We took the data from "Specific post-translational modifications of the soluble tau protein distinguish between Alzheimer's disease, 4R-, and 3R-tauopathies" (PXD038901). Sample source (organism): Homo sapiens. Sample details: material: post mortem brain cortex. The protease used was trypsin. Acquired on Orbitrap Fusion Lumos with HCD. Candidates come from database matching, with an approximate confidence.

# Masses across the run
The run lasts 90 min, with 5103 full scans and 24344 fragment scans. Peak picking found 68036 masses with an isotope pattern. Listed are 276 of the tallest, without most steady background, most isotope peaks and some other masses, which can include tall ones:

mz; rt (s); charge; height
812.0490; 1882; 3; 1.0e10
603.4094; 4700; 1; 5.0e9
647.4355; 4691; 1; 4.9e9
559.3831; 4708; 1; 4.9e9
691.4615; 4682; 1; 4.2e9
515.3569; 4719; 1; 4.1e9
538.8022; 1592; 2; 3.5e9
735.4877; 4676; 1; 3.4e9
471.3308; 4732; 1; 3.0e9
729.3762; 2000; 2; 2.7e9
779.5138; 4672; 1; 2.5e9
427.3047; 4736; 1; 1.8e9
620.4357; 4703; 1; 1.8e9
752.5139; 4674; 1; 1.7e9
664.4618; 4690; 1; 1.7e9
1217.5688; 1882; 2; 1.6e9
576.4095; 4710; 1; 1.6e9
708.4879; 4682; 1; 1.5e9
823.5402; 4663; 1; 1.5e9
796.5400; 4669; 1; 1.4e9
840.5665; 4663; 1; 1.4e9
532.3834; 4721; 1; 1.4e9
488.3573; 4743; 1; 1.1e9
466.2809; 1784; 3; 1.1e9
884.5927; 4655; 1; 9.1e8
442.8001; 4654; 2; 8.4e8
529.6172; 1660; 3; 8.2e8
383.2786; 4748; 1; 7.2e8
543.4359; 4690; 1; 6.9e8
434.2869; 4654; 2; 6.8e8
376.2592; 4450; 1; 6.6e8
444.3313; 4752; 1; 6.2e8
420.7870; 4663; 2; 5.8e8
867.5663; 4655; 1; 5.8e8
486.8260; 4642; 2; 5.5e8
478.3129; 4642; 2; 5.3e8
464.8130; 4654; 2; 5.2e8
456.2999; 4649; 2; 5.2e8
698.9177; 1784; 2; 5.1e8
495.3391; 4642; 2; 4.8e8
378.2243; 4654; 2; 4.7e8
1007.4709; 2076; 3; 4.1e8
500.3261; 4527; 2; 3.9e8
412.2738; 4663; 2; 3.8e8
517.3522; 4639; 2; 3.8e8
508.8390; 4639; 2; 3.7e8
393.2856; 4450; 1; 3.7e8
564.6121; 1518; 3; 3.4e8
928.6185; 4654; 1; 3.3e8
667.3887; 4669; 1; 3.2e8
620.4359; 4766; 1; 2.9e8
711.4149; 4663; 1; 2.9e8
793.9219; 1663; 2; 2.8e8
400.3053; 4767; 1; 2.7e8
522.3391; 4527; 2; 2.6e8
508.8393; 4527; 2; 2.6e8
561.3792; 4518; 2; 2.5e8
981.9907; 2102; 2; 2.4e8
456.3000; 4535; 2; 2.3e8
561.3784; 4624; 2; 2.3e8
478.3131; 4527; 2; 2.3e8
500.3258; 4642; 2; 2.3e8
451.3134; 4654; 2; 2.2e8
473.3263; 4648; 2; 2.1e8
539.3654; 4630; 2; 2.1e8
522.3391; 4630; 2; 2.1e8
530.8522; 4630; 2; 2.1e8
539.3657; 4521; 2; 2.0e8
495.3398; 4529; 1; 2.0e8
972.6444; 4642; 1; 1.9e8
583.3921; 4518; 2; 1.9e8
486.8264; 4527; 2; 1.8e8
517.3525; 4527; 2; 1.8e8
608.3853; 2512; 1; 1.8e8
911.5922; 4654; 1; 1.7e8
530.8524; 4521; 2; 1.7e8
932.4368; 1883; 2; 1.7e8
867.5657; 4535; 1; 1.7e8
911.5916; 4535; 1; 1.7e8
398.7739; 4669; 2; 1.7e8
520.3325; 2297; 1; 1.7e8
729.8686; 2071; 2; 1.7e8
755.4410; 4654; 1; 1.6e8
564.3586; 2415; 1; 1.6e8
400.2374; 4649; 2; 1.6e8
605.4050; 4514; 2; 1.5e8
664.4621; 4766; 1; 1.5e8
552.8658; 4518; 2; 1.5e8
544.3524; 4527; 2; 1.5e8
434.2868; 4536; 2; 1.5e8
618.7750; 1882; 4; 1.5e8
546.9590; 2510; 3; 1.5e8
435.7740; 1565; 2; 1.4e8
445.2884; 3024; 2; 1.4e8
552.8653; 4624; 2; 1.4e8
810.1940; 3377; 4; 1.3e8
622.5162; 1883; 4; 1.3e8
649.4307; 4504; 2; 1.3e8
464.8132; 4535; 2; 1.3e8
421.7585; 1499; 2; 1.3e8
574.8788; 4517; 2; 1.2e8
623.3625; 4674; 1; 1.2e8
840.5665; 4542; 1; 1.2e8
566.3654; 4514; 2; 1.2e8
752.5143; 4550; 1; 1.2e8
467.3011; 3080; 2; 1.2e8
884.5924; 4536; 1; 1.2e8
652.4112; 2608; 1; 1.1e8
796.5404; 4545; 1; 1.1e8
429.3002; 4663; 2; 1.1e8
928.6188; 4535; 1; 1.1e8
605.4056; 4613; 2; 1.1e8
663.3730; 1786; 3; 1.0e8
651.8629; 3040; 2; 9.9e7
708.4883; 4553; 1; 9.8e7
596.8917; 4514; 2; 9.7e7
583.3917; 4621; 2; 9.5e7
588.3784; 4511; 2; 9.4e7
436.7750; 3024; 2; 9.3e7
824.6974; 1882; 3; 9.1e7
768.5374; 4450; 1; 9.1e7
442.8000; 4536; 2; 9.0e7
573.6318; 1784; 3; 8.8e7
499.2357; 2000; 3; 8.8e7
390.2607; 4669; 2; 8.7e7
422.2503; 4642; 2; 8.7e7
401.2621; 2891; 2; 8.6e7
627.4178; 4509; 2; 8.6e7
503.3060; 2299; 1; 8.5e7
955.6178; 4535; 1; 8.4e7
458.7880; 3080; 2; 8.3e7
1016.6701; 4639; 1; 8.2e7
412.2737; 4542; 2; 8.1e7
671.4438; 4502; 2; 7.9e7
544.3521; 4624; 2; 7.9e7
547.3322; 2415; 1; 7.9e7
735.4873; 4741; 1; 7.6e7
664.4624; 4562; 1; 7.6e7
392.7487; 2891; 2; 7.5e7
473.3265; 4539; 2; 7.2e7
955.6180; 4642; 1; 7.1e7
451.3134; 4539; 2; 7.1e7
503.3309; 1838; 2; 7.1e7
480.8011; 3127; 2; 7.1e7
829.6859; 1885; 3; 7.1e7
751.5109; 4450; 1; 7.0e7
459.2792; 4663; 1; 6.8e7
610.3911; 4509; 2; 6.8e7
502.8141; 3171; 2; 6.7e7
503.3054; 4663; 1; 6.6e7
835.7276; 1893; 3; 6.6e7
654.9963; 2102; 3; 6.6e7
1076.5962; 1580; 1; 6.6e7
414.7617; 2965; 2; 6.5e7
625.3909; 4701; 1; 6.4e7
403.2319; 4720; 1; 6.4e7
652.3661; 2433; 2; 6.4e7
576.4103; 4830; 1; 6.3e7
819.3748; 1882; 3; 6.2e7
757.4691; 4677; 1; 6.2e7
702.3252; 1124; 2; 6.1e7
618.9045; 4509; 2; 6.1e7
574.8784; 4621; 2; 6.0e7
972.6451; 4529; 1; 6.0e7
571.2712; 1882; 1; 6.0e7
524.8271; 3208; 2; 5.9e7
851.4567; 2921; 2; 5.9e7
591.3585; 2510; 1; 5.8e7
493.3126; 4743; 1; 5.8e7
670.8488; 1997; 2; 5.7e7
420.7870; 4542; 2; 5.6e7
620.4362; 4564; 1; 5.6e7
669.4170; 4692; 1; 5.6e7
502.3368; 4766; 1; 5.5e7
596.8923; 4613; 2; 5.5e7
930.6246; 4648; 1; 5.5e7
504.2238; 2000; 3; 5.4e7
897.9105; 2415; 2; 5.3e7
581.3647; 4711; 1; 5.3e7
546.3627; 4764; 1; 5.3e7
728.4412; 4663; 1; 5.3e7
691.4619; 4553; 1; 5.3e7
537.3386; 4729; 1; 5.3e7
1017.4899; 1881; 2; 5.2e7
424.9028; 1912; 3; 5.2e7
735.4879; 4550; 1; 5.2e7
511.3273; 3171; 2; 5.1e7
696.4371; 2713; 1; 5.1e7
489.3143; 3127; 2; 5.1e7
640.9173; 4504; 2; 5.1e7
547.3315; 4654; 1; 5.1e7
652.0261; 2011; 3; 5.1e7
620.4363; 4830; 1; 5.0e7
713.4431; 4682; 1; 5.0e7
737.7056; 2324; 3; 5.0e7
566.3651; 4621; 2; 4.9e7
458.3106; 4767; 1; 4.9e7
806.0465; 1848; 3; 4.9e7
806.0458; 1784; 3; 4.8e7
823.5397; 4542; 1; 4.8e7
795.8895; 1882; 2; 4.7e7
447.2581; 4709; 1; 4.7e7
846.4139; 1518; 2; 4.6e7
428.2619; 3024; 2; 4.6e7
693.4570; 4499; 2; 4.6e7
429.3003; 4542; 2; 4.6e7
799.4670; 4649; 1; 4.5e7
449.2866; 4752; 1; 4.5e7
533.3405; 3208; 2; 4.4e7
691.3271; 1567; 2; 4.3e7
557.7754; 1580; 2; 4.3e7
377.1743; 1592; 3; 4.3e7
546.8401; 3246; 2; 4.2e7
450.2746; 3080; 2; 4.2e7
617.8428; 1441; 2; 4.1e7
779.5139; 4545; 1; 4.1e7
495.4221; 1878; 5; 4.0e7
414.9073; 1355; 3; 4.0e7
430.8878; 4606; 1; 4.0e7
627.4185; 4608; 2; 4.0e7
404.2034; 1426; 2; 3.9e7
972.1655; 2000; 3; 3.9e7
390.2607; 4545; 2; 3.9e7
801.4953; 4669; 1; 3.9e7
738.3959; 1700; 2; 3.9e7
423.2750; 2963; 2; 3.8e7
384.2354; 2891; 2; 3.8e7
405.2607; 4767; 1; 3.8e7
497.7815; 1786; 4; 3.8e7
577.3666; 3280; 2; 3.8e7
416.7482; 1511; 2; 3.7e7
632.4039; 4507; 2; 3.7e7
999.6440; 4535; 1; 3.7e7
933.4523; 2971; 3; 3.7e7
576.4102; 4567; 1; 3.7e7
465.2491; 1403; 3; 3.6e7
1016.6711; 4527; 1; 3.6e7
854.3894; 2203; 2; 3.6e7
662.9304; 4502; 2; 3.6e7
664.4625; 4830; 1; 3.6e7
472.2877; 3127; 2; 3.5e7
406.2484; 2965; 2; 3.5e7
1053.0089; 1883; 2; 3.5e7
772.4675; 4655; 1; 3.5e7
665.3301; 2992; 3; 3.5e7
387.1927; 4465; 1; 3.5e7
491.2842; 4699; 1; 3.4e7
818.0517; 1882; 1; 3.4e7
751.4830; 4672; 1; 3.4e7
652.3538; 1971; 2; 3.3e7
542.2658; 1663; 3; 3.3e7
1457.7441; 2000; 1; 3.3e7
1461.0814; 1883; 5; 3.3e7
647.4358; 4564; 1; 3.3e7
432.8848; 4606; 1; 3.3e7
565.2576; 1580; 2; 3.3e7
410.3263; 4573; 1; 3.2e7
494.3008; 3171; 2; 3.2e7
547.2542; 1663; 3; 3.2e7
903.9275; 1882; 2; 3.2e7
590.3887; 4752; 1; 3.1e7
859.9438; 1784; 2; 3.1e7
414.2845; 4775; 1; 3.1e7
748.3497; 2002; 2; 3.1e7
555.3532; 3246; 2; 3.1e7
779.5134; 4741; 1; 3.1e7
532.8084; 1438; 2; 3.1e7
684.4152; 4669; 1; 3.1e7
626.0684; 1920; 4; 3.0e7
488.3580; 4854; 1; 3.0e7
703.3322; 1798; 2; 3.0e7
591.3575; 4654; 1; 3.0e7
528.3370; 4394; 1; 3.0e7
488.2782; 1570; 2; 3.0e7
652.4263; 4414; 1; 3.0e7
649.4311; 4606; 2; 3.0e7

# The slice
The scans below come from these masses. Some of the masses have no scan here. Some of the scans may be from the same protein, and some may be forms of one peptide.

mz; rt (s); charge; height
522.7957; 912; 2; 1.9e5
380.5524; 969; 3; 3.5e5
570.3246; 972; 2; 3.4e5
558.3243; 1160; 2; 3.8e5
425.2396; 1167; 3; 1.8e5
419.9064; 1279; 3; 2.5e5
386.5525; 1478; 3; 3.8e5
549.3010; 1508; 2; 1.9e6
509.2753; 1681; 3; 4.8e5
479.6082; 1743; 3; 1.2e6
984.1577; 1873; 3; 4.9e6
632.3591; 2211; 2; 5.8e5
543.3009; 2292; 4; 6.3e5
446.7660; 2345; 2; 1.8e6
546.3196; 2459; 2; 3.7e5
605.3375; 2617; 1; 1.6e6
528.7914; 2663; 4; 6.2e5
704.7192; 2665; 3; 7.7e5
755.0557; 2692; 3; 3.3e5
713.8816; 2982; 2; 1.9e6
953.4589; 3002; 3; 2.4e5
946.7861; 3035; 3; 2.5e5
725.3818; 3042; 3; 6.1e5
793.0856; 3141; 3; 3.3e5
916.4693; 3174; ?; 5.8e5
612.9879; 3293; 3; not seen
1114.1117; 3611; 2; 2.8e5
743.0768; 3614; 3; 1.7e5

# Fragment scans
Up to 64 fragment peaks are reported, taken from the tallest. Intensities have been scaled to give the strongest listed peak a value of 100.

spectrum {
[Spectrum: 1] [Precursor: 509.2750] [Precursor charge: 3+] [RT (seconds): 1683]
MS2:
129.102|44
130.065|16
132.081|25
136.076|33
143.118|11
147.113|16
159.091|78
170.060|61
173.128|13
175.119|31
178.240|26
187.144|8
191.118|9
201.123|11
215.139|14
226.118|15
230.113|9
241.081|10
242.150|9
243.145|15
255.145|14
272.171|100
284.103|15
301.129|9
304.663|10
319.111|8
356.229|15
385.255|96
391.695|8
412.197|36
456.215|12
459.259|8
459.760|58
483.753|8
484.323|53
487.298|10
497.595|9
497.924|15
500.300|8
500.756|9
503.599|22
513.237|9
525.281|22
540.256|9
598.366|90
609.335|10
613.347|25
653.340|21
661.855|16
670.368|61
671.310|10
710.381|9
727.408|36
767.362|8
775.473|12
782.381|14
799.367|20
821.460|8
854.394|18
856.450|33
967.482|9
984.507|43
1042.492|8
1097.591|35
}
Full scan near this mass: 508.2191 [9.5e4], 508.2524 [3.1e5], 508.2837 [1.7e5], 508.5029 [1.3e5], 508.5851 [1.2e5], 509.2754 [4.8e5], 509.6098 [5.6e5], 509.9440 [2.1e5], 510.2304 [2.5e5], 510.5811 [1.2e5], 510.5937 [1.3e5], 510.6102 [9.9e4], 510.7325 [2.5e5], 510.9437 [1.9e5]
Candidate: WNKIQEENVIPR
Probability correct: 0.99
Peaks accounted for:
immonium W	159.09
y1	175.12
int IQ	242.15
int NK	243.15
y2-NH3	255.15
y2	272.17
b2-NH3	284.10
b2	301.13
int NKI	356.23
y3	385.26
b6-NH3²⁺	391.70
b3-NH3	412.20
b7-NH3²⁺	456.22
y8-H2O²⁺	483.75
y4	484.32
prec-NH3³⁺	503.60
b8-NH3²⁺	513.24
b4-NH3	525.28
y5	598.37
y10²⁺	613.35
b5-NH3	653.34
y11-NH3²⁺	661.86
b5	670.37
y6-NH3	710.38
y6	727.41
b6-NH3	782.38
y7	856.45
y8-NH3	967.48
y8	984.51
b8	1042.49
y9	1097.59

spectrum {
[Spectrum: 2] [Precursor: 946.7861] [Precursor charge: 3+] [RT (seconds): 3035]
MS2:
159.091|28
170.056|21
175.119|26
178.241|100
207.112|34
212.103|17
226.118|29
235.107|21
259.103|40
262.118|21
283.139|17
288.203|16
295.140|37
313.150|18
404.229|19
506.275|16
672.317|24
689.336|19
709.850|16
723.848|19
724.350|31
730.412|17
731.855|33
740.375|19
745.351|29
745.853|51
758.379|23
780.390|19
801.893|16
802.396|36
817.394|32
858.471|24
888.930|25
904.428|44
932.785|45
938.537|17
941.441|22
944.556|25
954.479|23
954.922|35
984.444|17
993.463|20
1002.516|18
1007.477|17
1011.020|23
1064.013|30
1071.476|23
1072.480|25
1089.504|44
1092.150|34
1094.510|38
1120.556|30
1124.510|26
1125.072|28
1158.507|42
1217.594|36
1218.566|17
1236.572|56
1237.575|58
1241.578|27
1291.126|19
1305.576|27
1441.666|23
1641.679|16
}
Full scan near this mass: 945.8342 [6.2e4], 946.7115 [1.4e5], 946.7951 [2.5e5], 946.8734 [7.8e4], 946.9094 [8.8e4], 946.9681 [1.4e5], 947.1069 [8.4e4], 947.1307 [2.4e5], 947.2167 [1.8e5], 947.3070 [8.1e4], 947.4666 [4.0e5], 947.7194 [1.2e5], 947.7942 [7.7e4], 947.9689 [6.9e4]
Candidate: [Carbamyl]-SGAFGHLFRPDNFIFGQSGAGNNWAK
Probability correct: 0.35
Peaks accounted for:
immonium W	159.09
b2-H2O	170.06
b3	259.10
y3	404.23
y6	689.34
b13²⁺	745.35
b13²⁺ iso1	745.85
b14²⁺	801.89
y8	817.39
y9	904.43
y11-NH3	1072.48
y11	1089.50
y12-H2O	1218.57
y12	1236.57
y12 iso1	1237.58

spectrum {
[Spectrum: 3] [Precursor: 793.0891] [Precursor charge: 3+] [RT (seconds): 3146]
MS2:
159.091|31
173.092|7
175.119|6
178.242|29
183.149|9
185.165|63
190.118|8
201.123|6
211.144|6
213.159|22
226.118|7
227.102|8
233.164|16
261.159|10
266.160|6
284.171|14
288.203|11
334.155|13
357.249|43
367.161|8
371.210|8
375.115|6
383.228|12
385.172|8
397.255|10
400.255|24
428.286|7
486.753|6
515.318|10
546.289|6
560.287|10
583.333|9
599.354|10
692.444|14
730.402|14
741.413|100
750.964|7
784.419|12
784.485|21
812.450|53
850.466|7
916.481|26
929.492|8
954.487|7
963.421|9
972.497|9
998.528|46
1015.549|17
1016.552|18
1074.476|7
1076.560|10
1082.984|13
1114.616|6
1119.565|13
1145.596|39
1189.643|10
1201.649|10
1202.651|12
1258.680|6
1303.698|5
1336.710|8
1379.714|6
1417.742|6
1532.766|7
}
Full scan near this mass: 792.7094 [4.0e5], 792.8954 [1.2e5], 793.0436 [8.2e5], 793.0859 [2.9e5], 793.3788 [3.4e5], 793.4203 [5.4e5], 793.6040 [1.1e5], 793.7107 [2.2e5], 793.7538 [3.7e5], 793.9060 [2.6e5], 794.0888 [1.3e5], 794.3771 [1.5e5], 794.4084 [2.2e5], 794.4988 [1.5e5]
Candidate: ESKK[Carbamyl]EDLVFIFWAPESAPLK
Probability correct: 0.30
Lower-ranked matches: ESK[Carbamyl]KEDLVFIFWAPESAPLK, 0.30; [Carbamyl]-ESKKEDLVFIFWAPESAPLK, 0.25
These differ only in where the modification sits.
Peaks accounted for (first sequence):
immonium W	159.09
b3²⁺	173.09
int PL-CO	183.15
int LV-CO	185.17
int PL	211.14
int LV	213.16
int PE	227.10
int FI-CO	233.16
int FI	261.16
int FW	334.16
y3	357.25
y7²⁺	371.21
int APES	385.17
y4	428.29
b8²⁺	486.75
y5	515.32
b9²⁺	560.29
y7	741.41
y8	812.45
b8-H2O	954.49
b8	972.50
y9	998.53
b9	1119.57
y10	1145.60
y11	1258.68
b11	1379.71

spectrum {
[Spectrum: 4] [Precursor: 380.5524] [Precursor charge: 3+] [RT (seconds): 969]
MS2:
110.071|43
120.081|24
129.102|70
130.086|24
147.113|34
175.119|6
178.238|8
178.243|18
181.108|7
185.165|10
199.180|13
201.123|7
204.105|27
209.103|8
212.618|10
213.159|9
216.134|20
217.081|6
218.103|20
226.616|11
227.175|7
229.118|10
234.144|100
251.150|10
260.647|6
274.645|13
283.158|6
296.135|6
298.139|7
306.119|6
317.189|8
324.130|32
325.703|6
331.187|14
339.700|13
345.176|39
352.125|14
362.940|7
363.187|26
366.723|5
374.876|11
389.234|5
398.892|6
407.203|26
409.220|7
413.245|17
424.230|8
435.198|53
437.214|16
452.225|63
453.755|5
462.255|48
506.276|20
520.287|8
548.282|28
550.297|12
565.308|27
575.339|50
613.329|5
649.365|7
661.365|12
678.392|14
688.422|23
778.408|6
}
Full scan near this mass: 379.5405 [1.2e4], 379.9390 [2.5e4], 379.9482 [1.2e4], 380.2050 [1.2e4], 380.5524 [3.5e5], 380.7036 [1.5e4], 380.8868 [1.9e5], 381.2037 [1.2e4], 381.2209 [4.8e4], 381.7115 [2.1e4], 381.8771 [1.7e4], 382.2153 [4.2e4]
Candidate: KDAHLLVESK
Probability correct: 0.99
Peaks accounted for:
immonium H	110.07
y1-H2O	129.10
y1-NH3	130.09
y1	147.11
int AH-CO	181.11
int LV-CO	185.17
int LL-CO	199.18
int VE-CO	201.12
int AH	209.10
int LV	213.16
a2	216.13
int ES	217.08
b4-NH3²⁺	218.10
b4²⁺	226.62
int LL	227.18
int VE	229.12
y2	234.14
int HL	251.15
b5-NH3²⁺	274.65
b5²⁺	283.16
b3-NH3	298.14
int DAH	324.13
b6-NH3²⁺	331.19
b6²⁺	339.70
y3-H2O	345.18
y3	363.19
prec-NH3³⁺	374.88
b7²⁺	389.23
y7²⁺	413.25
a4	424.23
b4-NH3	435.20
int DAHL	437.21
b4	452.23
b8²⁺	453.76
y4	462.26
y9²⁺	506.28
b5-NH3	548.28
b5	565.31
y5	575.34
b6-NH3	661.37
b6	678.39
y6	688.42

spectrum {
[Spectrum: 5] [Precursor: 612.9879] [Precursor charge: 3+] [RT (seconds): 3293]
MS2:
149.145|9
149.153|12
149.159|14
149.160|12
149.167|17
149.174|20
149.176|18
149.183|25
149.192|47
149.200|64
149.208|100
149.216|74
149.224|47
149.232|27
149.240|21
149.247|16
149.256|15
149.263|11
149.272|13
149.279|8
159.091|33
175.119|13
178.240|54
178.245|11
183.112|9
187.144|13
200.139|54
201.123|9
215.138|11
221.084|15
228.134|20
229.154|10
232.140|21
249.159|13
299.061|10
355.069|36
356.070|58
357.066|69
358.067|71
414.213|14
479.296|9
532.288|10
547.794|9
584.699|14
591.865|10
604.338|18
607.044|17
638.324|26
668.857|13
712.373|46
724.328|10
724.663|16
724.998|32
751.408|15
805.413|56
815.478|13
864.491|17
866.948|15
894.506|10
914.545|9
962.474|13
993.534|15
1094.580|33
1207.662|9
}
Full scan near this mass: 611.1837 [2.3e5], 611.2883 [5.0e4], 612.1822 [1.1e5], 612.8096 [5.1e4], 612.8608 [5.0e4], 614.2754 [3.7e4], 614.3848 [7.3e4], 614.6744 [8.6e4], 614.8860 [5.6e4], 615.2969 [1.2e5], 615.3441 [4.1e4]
Candidate: NLWSEITELLYKDGR
Probability correct: 0.99
Peaks accounted for:
immonium W	159.09
y1	175.12
a2	200.14
b2	228.13
y2	232.14
b3	414.21
y9²⁺	547.79
y10²⁺	604.34
y5	638.32
y11²⁺	668.86
y12²⁺	712.37
y6	751.41
y13²⁺	805.41
y7	864.49
y8	993.53
y9	1094.58
y10	1207.66

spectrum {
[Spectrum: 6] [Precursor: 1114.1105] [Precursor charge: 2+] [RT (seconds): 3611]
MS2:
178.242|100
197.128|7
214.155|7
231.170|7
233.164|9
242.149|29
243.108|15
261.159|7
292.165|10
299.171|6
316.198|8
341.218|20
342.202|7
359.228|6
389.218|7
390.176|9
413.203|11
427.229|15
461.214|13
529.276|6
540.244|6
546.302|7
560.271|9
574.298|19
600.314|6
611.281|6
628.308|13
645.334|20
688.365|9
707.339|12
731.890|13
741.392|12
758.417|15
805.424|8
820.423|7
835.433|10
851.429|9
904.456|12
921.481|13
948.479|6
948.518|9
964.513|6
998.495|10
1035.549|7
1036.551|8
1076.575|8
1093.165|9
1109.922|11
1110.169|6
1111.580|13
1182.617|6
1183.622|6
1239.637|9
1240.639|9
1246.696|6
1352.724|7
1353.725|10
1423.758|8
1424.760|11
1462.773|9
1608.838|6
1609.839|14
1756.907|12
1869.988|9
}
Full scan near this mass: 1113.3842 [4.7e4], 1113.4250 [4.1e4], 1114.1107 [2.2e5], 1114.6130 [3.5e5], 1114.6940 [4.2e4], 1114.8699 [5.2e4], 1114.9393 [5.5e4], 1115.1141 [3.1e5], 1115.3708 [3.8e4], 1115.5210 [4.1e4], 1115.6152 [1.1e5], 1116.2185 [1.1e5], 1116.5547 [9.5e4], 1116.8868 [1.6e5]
Candidate: LANQFAIYKPVTDFFLQLV
Probability correct: 0.99
Peaks accounted for:
y2	231.17
b3	299.17
y3-H2O	341.22
y3-NH3	342.20
y3	359.23
int YKP	389.22
int NQF	390.18
int PVTD	413.20
b4	427.23
int ANQF	461.21
a5	546.30
int PVTDF	560.27
b5	574.30
b6-NH3	628.31
b6	645.33
int PVTDFF	707.34
b7-NH3	741.39
b7	758.42
b8-NH3	904.46
b8	921.48
y8-H2O	964.51
b14	1608.84

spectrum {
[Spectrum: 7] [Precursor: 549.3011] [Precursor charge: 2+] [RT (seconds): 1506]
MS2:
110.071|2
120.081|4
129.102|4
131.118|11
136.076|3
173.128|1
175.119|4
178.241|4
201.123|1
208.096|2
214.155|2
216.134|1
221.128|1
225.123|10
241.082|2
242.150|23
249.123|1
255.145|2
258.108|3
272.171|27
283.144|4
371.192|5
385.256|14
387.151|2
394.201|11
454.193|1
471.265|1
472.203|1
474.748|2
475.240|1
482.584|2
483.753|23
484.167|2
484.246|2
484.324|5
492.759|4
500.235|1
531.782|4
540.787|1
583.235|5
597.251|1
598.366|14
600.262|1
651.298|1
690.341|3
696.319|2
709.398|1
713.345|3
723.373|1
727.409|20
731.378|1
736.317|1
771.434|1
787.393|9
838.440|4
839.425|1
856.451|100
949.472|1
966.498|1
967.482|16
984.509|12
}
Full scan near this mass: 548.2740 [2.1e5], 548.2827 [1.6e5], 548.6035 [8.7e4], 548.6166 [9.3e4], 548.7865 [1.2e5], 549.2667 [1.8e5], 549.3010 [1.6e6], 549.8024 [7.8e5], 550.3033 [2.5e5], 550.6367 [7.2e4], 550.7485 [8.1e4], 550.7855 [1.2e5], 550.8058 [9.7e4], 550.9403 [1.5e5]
Relative to scan 1, this peptide measures about 428.22 Da lighter. The peaks in common include that scan's y1, y2, y3, y4, y5, y6, y7 and y8. Moved by the same mass: scan 1's b5 to 242.15 (b2 here).
Candidate: IQEENVIPR
Probability correct: 0.99
Peaks accounted for:
y1	175.12
a2	214.16
b2-NH3	225.12
b2	242.15
y2-NH3	255.15
int QE	258.11
y2	272.17
b3	371.19
y3	385.26
int QEE	387.15
int EENV	472.20
y8-H2O²⁺	483.75
y8-NH3²⁺	484.25
y4	484.32
y8²⁺	492.76
b4	500.24
prec-NH3²⁺	540.79
b5-NH3	597.25
y5	598.37
b6-NH3	696.32
y6-H2O	709.40
b6	713.35
y6	727.41
y7-H2O	838.44
y7-NH3	839.43
y7	856.45
y8-H2O	966.50
y8-NH3	967.48
y8	984.51

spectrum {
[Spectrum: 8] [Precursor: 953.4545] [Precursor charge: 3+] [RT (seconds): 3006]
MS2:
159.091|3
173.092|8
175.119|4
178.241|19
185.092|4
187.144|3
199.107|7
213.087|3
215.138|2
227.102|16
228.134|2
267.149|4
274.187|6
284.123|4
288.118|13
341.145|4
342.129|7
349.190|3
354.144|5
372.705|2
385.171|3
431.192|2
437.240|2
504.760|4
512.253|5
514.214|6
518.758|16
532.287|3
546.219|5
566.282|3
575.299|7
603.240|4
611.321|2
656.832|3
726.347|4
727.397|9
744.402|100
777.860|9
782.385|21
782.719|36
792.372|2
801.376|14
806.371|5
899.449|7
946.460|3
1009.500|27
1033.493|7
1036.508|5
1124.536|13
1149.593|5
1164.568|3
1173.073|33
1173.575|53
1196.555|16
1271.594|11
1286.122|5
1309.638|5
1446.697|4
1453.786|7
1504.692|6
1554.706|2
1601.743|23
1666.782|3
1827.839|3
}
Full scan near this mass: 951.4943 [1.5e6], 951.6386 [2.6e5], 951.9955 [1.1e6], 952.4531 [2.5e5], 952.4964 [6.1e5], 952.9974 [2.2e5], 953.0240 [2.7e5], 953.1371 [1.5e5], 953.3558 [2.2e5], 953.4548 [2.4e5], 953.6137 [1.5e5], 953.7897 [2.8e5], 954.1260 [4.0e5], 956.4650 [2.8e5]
Candidate: TADPEPPLEELGYHIYSSDPPFEVR
Probability correct: 0.99
Peaks accounted for:
b2	173.09
y1	175.12
y2	274.19
int ADP	284.12
b3	288.12
int DPE	342.13
y6²⁺	372.71
b4	385.17
int EPPL	437.24
b5	514.21
y4-H2O	532.29
int PPLEE	566.28
y6	744.40
y8	946.46
y9	1033.49
y20-NH3²⁺	1164.57
y20²⁺	1173.07
y20²⁺ iso1	1173.58
y10	1196.56
y22²⁺	1286.12
y11	1309.64
y12	1446.70
y14	1666.78

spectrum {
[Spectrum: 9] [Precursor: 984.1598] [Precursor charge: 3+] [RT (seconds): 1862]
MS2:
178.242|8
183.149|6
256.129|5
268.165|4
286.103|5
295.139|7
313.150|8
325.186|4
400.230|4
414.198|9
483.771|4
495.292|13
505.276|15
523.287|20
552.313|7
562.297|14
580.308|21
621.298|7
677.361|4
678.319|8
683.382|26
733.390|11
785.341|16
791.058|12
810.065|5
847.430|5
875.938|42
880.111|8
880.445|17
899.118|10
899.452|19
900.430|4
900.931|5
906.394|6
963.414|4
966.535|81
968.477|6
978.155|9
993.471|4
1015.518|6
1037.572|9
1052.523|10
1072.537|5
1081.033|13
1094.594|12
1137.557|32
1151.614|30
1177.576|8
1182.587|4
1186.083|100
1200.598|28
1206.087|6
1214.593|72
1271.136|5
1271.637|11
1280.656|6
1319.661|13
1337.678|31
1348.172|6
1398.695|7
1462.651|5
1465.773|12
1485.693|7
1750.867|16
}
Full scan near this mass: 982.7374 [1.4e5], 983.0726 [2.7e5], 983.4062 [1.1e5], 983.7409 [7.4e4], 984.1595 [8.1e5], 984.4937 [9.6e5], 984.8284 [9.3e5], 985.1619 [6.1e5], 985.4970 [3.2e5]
Candidate: no confident match

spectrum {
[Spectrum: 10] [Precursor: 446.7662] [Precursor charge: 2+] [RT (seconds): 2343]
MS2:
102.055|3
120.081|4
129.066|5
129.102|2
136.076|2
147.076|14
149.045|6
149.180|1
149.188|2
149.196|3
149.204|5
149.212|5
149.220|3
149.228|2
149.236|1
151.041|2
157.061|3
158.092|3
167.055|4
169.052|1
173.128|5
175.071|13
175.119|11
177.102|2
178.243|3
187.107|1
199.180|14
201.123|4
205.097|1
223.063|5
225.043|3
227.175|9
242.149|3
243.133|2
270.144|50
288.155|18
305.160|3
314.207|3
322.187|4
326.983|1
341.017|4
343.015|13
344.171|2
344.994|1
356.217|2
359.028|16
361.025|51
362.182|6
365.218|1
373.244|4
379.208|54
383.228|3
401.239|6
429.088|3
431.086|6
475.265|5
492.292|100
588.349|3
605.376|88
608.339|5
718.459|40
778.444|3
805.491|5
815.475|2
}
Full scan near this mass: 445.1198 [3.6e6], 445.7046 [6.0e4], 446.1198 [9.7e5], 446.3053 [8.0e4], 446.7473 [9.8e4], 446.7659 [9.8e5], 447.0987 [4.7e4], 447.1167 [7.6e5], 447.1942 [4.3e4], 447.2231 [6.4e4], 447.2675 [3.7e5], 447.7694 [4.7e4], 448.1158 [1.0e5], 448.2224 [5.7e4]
Candidate: SSLLLGFR
Probability correct: 0.99
Peaks accounted for:
immonium F	120.08
a2	147.08
b2-H2O	157.06
y1-NH3	158.09
int SL-CO	173.13
b2	175.07
y1	175.12
int GF-CO	177.10
int LL-CO	199.18
int SL	201.12
int GF	205.10
int LL	227.18
b3-H2O	270.14
b3	288.16
y2-NH3	305.16
int SLL	314.21
y2	322.19
y3-NH3	362.18
a4	373.24
y3	379.21
b4-H2O	383.23
b4	401.24
y4-NH3	475.27
y4	492.29
y5-NH3	588.35
y5	605.38
y6	718.46
y7	805.49

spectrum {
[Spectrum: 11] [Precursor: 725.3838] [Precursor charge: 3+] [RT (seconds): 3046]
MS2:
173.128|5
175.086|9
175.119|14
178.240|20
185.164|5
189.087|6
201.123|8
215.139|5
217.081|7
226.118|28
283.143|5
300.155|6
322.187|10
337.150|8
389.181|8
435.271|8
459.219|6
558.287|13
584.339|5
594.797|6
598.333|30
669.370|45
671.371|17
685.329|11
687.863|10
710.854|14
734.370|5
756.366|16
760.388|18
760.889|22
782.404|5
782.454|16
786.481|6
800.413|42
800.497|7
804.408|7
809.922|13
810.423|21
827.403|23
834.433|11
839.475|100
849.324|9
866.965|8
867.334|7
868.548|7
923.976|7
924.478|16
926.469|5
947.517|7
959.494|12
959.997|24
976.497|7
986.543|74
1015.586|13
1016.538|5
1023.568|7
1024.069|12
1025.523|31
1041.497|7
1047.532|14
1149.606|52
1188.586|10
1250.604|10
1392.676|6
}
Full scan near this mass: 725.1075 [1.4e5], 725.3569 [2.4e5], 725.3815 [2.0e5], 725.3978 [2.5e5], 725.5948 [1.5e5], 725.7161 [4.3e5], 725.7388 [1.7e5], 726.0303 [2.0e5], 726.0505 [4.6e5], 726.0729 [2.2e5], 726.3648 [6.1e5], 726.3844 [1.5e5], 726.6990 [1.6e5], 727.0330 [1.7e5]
Candidate: SENKVIEPQYFGLAYLFR
Probability correct: 0.99
Peaks accounted for:
y1	175.12
a2	189.09
b2	217.08
int PQ	226.12
y2	322.19
int PQY	389.18
y3	435.27
b4	459.22
b5	558.29
b10²⁺	594.80
y4	598.33
y5	669.37
b6	671.37
y11²⁺	687.86
b7-H2O	782.40
y6	782.45
b7	800.41
y7	839.48
y8	986.54
b9	1025.52
y9	1149.61
b10	1188.59
b12	1392.68

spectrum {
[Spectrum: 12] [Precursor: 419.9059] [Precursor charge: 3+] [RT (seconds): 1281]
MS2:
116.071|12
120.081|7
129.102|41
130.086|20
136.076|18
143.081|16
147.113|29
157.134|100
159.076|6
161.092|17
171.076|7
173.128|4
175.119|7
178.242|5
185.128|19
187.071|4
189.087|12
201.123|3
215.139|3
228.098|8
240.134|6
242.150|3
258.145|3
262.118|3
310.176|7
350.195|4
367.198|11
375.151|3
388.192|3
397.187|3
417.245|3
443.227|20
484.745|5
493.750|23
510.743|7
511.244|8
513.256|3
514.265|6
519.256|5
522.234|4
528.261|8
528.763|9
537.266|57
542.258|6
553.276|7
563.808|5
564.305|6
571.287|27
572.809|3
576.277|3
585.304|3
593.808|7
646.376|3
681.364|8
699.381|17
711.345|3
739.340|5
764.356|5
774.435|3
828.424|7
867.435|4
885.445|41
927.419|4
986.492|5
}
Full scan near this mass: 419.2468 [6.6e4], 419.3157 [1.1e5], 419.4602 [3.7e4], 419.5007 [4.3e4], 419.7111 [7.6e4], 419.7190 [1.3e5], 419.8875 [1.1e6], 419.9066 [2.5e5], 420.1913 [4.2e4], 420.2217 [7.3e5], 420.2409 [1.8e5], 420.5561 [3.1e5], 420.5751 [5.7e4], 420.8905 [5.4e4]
Candidate: IQELQEKLEK
Probability correct: 0.90
Peaks accounted for:
y1-H2O	129.10
y1-NH3	130.09
y1	147.11
b2	242.15
y2-H2O	258.15
y9-H2O²⁺	563.81
y9-NH3²⁺	564.31
y9²⁺	572.81
y5	646.38
y6	774.44
Probably mixed in: ALSTGEKGFGYK (3+), giving b2 185.13, y2 310.18, y3 367.20, y4 514.27, y5 571.29, y6 699.38, y7 828.42, y8 885.45, y9 986.49

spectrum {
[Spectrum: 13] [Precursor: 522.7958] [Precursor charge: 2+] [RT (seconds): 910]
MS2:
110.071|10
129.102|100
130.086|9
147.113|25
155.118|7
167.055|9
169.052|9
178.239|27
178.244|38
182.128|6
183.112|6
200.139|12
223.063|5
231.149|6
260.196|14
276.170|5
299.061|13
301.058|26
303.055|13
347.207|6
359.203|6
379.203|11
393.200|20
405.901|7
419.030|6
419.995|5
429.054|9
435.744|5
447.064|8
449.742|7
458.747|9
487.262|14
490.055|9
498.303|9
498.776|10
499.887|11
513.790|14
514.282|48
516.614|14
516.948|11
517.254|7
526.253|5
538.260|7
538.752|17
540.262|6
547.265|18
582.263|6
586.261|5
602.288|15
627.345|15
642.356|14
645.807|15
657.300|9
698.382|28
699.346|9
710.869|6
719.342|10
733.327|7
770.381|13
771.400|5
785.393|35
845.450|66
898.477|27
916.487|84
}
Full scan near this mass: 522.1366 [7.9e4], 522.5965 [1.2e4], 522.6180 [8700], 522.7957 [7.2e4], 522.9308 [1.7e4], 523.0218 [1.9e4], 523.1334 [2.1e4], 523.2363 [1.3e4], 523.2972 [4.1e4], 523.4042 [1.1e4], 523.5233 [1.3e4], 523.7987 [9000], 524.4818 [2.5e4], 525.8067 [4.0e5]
Candidate: KAFAETHIK
Probability correct: 0.99
Peaks accounted for:
immonium H	110.07
y1-H2O	129.10
y1-NH3	130.09
y1	147.11
b2-H2O	182.13
b2-NH3	183.11
b2	200.14
y2	260.20
b3	347.21
b7²⁺	393.20
b8²⁺	449.74
y8²⁺	458.75
y4	498.30
prec-H2O²⁺	513.79
prec-NH3²⁺	514.28
y5	627.35
y6	698.38
b7	785.39
y7	845.45
b8	898.48
y8	916.49

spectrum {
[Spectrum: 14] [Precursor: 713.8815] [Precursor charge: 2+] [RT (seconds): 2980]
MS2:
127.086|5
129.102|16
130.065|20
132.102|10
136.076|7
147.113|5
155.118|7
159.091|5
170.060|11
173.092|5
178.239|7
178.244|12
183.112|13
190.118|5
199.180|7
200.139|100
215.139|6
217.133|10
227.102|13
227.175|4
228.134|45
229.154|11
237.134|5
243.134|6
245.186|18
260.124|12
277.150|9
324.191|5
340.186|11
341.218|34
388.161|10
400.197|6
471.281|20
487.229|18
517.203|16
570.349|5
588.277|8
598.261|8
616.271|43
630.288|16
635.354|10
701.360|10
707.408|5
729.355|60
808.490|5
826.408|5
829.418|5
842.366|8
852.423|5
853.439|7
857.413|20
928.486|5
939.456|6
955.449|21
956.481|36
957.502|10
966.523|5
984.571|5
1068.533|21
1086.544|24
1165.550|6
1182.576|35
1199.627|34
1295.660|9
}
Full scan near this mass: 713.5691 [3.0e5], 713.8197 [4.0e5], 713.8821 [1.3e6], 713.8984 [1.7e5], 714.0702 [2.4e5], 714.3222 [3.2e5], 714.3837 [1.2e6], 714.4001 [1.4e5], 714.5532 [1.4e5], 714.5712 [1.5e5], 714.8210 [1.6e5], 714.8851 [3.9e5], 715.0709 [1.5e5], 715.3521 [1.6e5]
Candidate: NLLESYHVPELI
Probability correct: 0.99
Peaks accounted for:
y1	132.10
immonium Y	136.08
a2	200.14
int LE-CO	215.14
int PE	227.10
y2-H2O	227.18
b2	228.13
int HV	237.13
int LE	243.13
y2	245.19
b3-NH3	324.19
int PEL	340.19
b3	341.22
int SYH	388.16
int YHV	400.20
y4	471.28
int SYHV	487.23
int ESYH	517.20
y5	570.35
y6	707.41
a7	829.42
b7	857.41
a8	928.49
b8-NH3	939.46
b8	956.48
y8	957.50
y9-H2O	1068.53
y9	1086.54
b10-NH3	1165.55
b10	1182.58
y10	1199.63
b11	1295.66

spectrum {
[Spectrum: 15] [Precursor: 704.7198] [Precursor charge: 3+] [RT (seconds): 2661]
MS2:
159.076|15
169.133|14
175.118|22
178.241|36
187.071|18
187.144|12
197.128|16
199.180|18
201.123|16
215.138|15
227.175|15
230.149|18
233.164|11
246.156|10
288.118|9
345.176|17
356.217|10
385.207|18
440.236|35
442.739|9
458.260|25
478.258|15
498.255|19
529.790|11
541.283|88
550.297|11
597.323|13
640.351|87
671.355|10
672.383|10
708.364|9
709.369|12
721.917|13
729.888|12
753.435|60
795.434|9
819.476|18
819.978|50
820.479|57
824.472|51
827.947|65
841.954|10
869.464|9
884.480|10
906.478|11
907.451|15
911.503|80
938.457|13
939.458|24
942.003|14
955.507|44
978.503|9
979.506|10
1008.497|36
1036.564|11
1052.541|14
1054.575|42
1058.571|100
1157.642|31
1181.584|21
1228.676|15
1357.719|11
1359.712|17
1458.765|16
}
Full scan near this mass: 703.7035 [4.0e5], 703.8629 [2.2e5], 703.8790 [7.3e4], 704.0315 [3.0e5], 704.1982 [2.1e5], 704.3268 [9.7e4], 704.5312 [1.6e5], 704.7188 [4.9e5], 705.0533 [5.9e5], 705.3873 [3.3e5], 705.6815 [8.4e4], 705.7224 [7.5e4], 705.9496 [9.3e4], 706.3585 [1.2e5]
Candidate: TKDLPVTEAVFSALVTGHAR
Probability correct: 0.99
Peaks accounted for:
int SA	159.08
int PV-CO	169.13
y1	175.12
int PV	197.13
int VT	201.12
b2	230.15
y2	246.16
b3	345.18
y4	440.24
b8²⁺	442.74
b4	458.26
b9²⁺	478.26
int PVTEA	498.26
y10²⁺	529.79
y5	541.28
int PVTEAV	597.32
y6	640.35
b13-H2O²⁺	671.36
y14²⁺	729.89
y7	753.44
y8	824.47
y16²⁺	827.95
y9	911.50
y18²⁺	942.00
b9	955.51
b10-H2O	1036.56
b10	1054.58
y10	1058.57
y11	1157.64
y12	1228.68
y13	1357.72
b13	1359.71
y14	1458.77

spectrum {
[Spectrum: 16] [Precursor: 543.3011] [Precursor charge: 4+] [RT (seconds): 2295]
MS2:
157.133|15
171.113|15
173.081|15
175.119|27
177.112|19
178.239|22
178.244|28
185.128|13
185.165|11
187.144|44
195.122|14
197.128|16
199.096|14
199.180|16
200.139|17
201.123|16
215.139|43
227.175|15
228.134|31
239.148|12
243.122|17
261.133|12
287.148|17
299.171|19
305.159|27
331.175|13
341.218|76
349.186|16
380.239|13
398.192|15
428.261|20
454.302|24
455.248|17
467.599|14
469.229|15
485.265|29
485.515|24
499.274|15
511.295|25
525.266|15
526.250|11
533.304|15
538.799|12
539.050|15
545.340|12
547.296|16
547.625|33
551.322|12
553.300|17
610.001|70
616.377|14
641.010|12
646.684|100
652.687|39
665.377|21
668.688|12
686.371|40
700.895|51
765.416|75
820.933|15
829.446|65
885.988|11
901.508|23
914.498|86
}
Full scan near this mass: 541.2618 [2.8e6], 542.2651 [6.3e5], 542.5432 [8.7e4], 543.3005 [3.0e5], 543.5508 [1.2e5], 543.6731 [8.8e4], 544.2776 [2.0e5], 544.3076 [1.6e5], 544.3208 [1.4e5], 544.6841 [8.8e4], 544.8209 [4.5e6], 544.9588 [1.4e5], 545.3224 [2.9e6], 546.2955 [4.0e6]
Candidate: LTQGLQEALDRADLLKTER
Probability correct: 0.99
Peaks accounted for:
int AL-CO	157.13
int GL	171.11
y1	175.12
int AL	185.13
a2	187.14
b2-H2O	197.13
int LL-CO	199.18
b2	215.14
int LL	227.18
int QGL	299.17
y6²⁺	380.24
y12³⁺	467.60
y4	533.30
prec-H2O⁴⁺	538.80
prec-NH3⁴⁺	539.05
y9²⁺	551.32
y14³⁺	553.30
y16³⁺	610.00
y17³⁺	652.69
y11²⁺	665.38
y18³⁺	686.37
y12²⁺	700.90
y13²⁺	765.42
y14-NH3²⁺	820.93
y14²⁺	829.45
y15²⁺	885.99
y16²⁺	914.50

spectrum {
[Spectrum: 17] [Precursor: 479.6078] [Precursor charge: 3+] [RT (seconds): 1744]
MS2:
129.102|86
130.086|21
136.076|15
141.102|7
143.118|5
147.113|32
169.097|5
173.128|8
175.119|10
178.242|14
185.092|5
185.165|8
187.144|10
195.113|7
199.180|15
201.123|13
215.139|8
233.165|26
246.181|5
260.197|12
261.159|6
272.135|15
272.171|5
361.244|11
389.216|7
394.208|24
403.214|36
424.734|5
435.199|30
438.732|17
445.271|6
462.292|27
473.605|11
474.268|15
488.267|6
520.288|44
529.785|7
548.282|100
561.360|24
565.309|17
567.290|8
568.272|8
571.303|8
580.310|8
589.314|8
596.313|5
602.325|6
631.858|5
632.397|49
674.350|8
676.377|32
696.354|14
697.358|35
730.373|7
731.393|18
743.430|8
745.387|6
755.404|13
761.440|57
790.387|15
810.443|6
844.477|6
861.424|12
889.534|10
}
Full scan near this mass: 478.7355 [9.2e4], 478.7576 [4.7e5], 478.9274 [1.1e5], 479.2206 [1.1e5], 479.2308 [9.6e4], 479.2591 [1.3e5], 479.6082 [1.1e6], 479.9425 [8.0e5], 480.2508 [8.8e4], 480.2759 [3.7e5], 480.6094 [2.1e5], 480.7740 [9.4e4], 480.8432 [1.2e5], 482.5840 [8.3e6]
Candidate: RDYLKEAVTTLK
Probability correct: 0.99
Peaks accounted for:
y1-H2O	129.10
y1-NH3	130.09
immonium Y	136.08
y1	147.11
int VT-CO	173.13
int TL-CO	187.14
int VT	201.12
int TL	215.14
y2	260.20
b2	272.14
y3	361.24
b6-H2O²⁺	394.21
b6²⁺	403.21
b3	435.20
b7²⁺	438.73
y8²⁺	445.27
y4	462.29
prec-H2O³⁺	473.61
b8²⁺	488.27
a4	520.29
b9-H2O²⁺	529.79
b4	548.28
y5	561.36
b10-H2O²⁺	580.31
b10²⁺	589.31
y11-H2O²⁺	631.86
y6	632.40
b5	676.38
y7-H2O	743.43
y7	761.44
y8	889.53

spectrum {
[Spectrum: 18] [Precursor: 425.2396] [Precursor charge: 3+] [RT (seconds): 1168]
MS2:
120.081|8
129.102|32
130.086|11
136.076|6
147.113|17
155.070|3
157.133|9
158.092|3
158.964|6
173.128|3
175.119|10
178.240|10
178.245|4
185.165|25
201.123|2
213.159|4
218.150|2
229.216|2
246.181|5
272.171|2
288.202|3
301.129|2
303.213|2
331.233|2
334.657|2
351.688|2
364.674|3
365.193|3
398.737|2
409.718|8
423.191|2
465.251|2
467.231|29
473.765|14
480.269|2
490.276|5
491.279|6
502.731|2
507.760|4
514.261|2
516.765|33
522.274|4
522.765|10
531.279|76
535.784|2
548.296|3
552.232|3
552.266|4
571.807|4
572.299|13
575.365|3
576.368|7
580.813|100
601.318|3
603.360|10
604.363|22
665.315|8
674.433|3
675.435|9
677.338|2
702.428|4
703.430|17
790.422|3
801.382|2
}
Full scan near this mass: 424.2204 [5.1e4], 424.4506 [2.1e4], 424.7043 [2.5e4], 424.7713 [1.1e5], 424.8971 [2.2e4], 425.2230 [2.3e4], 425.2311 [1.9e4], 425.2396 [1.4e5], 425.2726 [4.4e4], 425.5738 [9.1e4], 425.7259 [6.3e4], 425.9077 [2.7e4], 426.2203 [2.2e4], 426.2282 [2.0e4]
Candidate: LVDRLENMRK
Probability correct: 0.99
Peaks accounted for:
y1-H2O	129.10
y1-NH3	130.09
y1	147.11
a2	185.17
b2	213.16
y2	303.21
y7-NH3²⁺	465.25
y7²⁺	473.77
int DRLE	514.26
y8-H2O²⁺	522.27
y8-NH3²⁺	522.77
y8²⁺	531.28
y4	548.30
y9-H2O²⁺	571.81
y9-NH3²⁺	572.30
y9²⁺	580.81
y5	677.34
y6	790.42

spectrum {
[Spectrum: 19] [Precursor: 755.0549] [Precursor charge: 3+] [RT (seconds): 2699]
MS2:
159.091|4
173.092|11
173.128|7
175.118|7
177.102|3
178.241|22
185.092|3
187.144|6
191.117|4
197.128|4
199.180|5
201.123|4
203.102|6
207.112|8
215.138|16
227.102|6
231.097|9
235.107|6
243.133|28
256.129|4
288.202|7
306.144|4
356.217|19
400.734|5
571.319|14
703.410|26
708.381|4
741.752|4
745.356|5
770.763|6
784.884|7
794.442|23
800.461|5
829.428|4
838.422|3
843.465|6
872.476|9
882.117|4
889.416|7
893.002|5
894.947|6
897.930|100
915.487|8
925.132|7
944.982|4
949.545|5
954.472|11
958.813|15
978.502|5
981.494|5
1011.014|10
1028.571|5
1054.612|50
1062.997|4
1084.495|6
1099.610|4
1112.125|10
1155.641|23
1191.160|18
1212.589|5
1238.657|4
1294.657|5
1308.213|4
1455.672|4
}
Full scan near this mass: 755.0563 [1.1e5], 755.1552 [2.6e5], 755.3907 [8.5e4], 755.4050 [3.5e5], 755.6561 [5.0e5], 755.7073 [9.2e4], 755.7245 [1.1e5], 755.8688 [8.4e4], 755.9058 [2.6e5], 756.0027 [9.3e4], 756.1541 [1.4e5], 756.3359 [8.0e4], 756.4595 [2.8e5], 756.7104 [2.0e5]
Candidate: LELIPELNEKEEAYNSLMK
Probability correct: 0.90
Peaks accounted for:
a2	215.14
b2	243.13
b3	356.22
y13²⁺	784.88
y15-NH3²⁺	889.42
y15²⁺	897.93
y16²⁺	954.47
y17²⁺	1011.01
y9	1084.50
y10	1212.59
y12	1455.67

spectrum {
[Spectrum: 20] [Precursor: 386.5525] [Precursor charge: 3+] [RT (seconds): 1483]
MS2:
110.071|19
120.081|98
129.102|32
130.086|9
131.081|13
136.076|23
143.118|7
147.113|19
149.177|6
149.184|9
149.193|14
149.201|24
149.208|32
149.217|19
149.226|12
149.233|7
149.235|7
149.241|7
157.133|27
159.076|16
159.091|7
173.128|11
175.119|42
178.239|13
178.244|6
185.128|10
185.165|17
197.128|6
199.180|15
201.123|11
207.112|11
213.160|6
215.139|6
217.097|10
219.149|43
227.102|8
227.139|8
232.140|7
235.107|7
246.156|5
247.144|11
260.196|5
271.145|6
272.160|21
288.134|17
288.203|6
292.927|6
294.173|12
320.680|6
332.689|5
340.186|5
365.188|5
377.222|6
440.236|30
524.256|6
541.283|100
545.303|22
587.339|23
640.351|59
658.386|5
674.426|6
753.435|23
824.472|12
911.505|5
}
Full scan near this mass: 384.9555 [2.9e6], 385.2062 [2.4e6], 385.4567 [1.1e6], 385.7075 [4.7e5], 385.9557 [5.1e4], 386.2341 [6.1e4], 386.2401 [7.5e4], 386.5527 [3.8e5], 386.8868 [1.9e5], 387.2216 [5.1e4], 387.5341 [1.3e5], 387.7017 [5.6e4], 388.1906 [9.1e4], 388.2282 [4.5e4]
Relative to scan 15, this peptide measures about 954.50 Da lighter. Shared peaks include scan 15's y1, y2, y4, y5, y6, y7, y8 and y9.
Candidate: VFSALVTGHAR
Probability correct: 0.99
Peaks accounted for:
immonium H	110.07
immonium F	120.08
int SA-CO	131.08
int AL-CO	157.13
int SA	159.08
int VT-CO	173.13
y1	175.12
int AL	185.13
int LV-CO	185.17
int VT	201.12
int FS-CO	207.11
int LV	213.16
int FS-H2O	217.10
a2	219.15
int FS	235.11
y2	246.16
b2	247.14
y5²⁺	271.15
int SAL	272.16
y6²⁺	320.68
y7²⁺	377.22
y4	440.24
y5-NH3	524.26
y5	541.28
y6	640.35
y7	753.44
y8	824.47
y9	911.51

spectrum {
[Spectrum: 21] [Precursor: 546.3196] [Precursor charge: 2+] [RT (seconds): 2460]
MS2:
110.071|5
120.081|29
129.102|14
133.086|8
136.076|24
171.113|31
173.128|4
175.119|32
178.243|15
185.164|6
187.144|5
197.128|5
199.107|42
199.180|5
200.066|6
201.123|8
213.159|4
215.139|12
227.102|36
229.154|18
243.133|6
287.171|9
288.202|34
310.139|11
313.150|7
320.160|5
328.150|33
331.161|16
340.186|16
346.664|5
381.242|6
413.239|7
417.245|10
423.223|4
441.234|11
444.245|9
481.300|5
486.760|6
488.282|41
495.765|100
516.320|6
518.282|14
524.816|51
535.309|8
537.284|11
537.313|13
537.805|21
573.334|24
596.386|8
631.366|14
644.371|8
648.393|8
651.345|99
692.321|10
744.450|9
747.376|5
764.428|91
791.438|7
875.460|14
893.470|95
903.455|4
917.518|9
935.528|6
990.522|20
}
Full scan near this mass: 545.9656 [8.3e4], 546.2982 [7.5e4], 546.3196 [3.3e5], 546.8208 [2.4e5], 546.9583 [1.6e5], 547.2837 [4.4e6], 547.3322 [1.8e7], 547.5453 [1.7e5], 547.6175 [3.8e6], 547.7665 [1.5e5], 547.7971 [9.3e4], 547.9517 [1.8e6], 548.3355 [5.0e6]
Candidate: [Carbamyl]-SSLLLGFRR
Probability correct: 0.65
Peaks accounted for:
immonium F	120.08
y1	175.12
b2-H2O	200.07
b3-H2O	313.15
b3	331.16
y6²⁺	381.24
b4	444.25
y8²⁺	481.30
y4-NH3	518.28
y4	535.31
prec-H2O²⁺	537.31
prec-NH3²⁺	537.81
y5-NH3	631.37
y5	648.39
y6-NH3	744.45
b8	917.52

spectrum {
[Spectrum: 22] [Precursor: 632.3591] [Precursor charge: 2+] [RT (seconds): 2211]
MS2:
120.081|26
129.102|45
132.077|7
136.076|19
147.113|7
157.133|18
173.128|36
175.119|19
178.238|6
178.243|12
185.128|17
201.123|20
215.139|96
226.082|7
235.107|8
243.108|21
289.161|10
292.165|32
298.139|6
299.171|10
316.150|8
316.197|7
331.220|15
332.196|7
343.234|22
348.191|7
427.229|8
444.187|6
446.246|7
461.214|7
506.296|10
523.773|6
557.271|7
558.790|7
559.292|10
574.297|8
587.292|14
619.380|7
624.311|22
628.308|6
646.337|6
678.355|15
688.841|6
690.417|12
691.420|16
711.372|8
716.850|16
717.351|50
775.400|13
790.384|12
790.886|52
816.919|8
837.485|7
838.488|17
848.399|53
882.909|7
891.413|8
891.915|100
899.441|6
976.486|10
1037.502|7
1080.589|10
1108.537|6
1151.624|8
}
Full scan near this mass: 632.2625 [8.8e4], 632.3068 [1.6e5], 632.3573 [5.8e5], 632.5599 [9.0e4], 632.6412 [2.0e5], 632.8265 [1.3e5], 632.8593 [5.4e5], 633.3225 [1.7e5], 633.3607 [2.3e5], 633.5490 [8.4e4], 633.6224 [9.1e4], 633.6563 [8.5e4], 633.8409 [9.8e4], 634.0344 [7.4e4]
Compared with scan 6, the neutral mass is about 963.50 Da lighter. Recurring here: that scan's b3, b4 and b5.
Candidate: LANQFAIYKPV
Probability correct: 0.99
Peaks accounted for:
immonium F	120.08
immonium Y	136.08
a2	157.13
b2	185.13
y2	215.14
b3	299.17
int FAI	332.20
y3	343.23
int AIY	348.19
b4	427.23
int ANQF	461.21
y4	506.30
b5-NH3	557.27
b5	574.30
y5	619.38
b6-NH3	628.31
y6	690.42
y7	837.49

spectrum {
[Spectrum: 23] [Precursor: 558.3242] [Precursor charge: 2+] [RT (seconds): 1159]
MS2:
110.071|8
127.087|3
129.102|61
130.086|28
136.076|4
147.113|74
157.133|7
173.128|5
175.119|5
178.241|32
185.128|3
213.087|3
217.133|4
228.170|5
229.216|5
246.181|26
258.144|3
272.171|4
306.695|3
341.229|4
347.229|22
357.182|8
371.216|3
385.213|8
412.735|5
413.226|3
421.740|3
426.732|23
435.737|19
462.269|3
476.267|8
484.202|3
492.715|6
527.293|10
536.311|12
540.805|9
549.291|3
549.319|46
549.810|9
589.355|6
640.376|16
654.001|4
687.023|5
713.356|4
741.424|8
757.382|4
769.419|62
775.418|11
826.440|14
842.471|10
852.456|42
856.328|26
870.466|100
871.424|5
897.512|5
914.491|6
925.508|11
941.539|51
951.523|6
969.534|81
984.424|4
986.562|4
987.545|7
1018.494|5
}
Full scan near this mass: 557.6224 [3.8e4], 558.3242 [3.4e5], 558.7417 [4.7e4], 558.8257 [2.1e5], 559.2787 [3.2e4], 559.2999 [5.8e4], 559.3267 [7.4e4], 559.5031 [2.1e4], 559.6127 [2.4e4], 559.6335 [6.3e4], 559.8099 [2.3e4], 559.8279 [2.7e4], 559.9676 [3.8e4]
Candidate: ALRGEIETVK
Probability correct: 0.99
Peaks accounted for:
y1-H2O	129.10
y1-NH3	130.09
y1	147.11
a2	157.13
b2	185.13
y2-H2O	228.17
y2	246.18
b3	341.23
y3	347.23
b7²⁺	385.21
b8-H2O²⁺	426.73
b8²⁺	435.74
y4	476.27
b5	527.29
prec-H2O²⁺	549.32
prec-NH3²⁺	549.81
y5	589.36
b6	640.38
a7	741.42
b7	769.42
y7	775.42
a8	842.47
b8-H2O	852.46
b8	870.47
y8-NH3	914.49
a9	941.54
b9-H2O	951.52
b9	969.53

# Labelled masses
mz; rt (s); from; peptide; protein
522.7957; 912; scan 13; KAFAETHIK; LRPPRC
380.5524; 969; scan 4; KDAHLLVESK; LRPPRC
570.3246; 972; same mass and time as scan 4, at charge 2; KDAHLLVESK; LRPPRC
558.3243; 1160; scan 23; ALRGEIETVK; LRPPRC
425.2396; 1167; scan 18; LVDRLENMRK; RPH3A
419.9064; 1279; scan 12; IQELQEKLEK; CIT
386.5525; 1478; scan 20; VFSALVTGHAR; LRPPRC
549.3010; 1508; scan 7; IQEENVIPR; LRPPRC
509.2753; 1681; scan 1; WNKIQEENVIPR; LRPPRC
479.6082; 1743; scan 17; RDYLKEAVTTLK; LRPPRC
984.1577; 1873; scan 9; unknown; -
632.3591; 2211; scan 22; LANQFAIYKPV; LRPPRC
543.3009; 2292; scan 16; LTQGLQEALDRADLLKTER; CIT
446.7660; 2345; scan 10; SSLLLGFR; LRPPRC
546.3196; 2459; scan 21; [Carbamyl]-SSLLLGFRR (uncertain); LRPPRC, if the peptide is right
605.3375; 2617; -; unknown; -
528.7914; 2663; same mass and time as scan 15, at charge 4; TKDLPVTEAVFSALVTGHAR; LRPPRC
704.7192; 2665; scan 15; TKDLPVTEAVFSALVTGHAR; LRPPRC
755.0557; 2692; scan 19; LELIPELNEKEEAYNSLMK; LRPPRC
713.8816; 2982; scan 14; NLLESYHVPELI; LRPPRC
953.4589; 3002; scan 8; TADPEPPLEELGYHIYSSDPPFEVR; PDHA1
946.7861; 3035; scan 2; [Carbamyl]-SGAFGHLFRPDNFIFGQSGAGNNWAK (only a guess); TUBB3, if the peptide is right
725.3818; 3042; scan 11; SENKVIEPQYFGLAYLFR; LRPPRC
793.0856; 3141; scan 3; ESKK[Carbamyl]EDLVFIFWAPESAPLK (site uncertain); CFL1 (or a close relative)
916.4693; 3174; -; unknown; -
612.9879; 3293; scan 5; NLWSEITELLYKDGR; LRPPRC
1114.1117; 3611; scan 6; LANQFAIYKPVTDFFLQLV; LRPPRC
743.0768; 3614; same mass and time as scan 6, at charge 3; LANQFAIYKPVTDFFLQLV; LRPPRC

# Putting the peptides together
- Scans 1, 4, 5, 6, 7, 10, 11, 13, 14, 15, 17, 19, 20, 22 and 23: 15 peptides of Leucine-rich PPR motif-containing protein, mitochondrial (LRPPRC, P42704). These scans cover residues 225-244, 542-549, 555-569, 628-649, 797-806, 978-989, 1090-1098, 1117-1128, 1206-1223, 1244-1262 and 1308-1326 of its 1394 residues. Scan 21 may belong here too.
- Scans 12 and 16: 2 peptides of Citron Rho-interacting kinase (CIT, O14578). These scans cover residues 638-647 and 1173-1191 of its 2027 residues.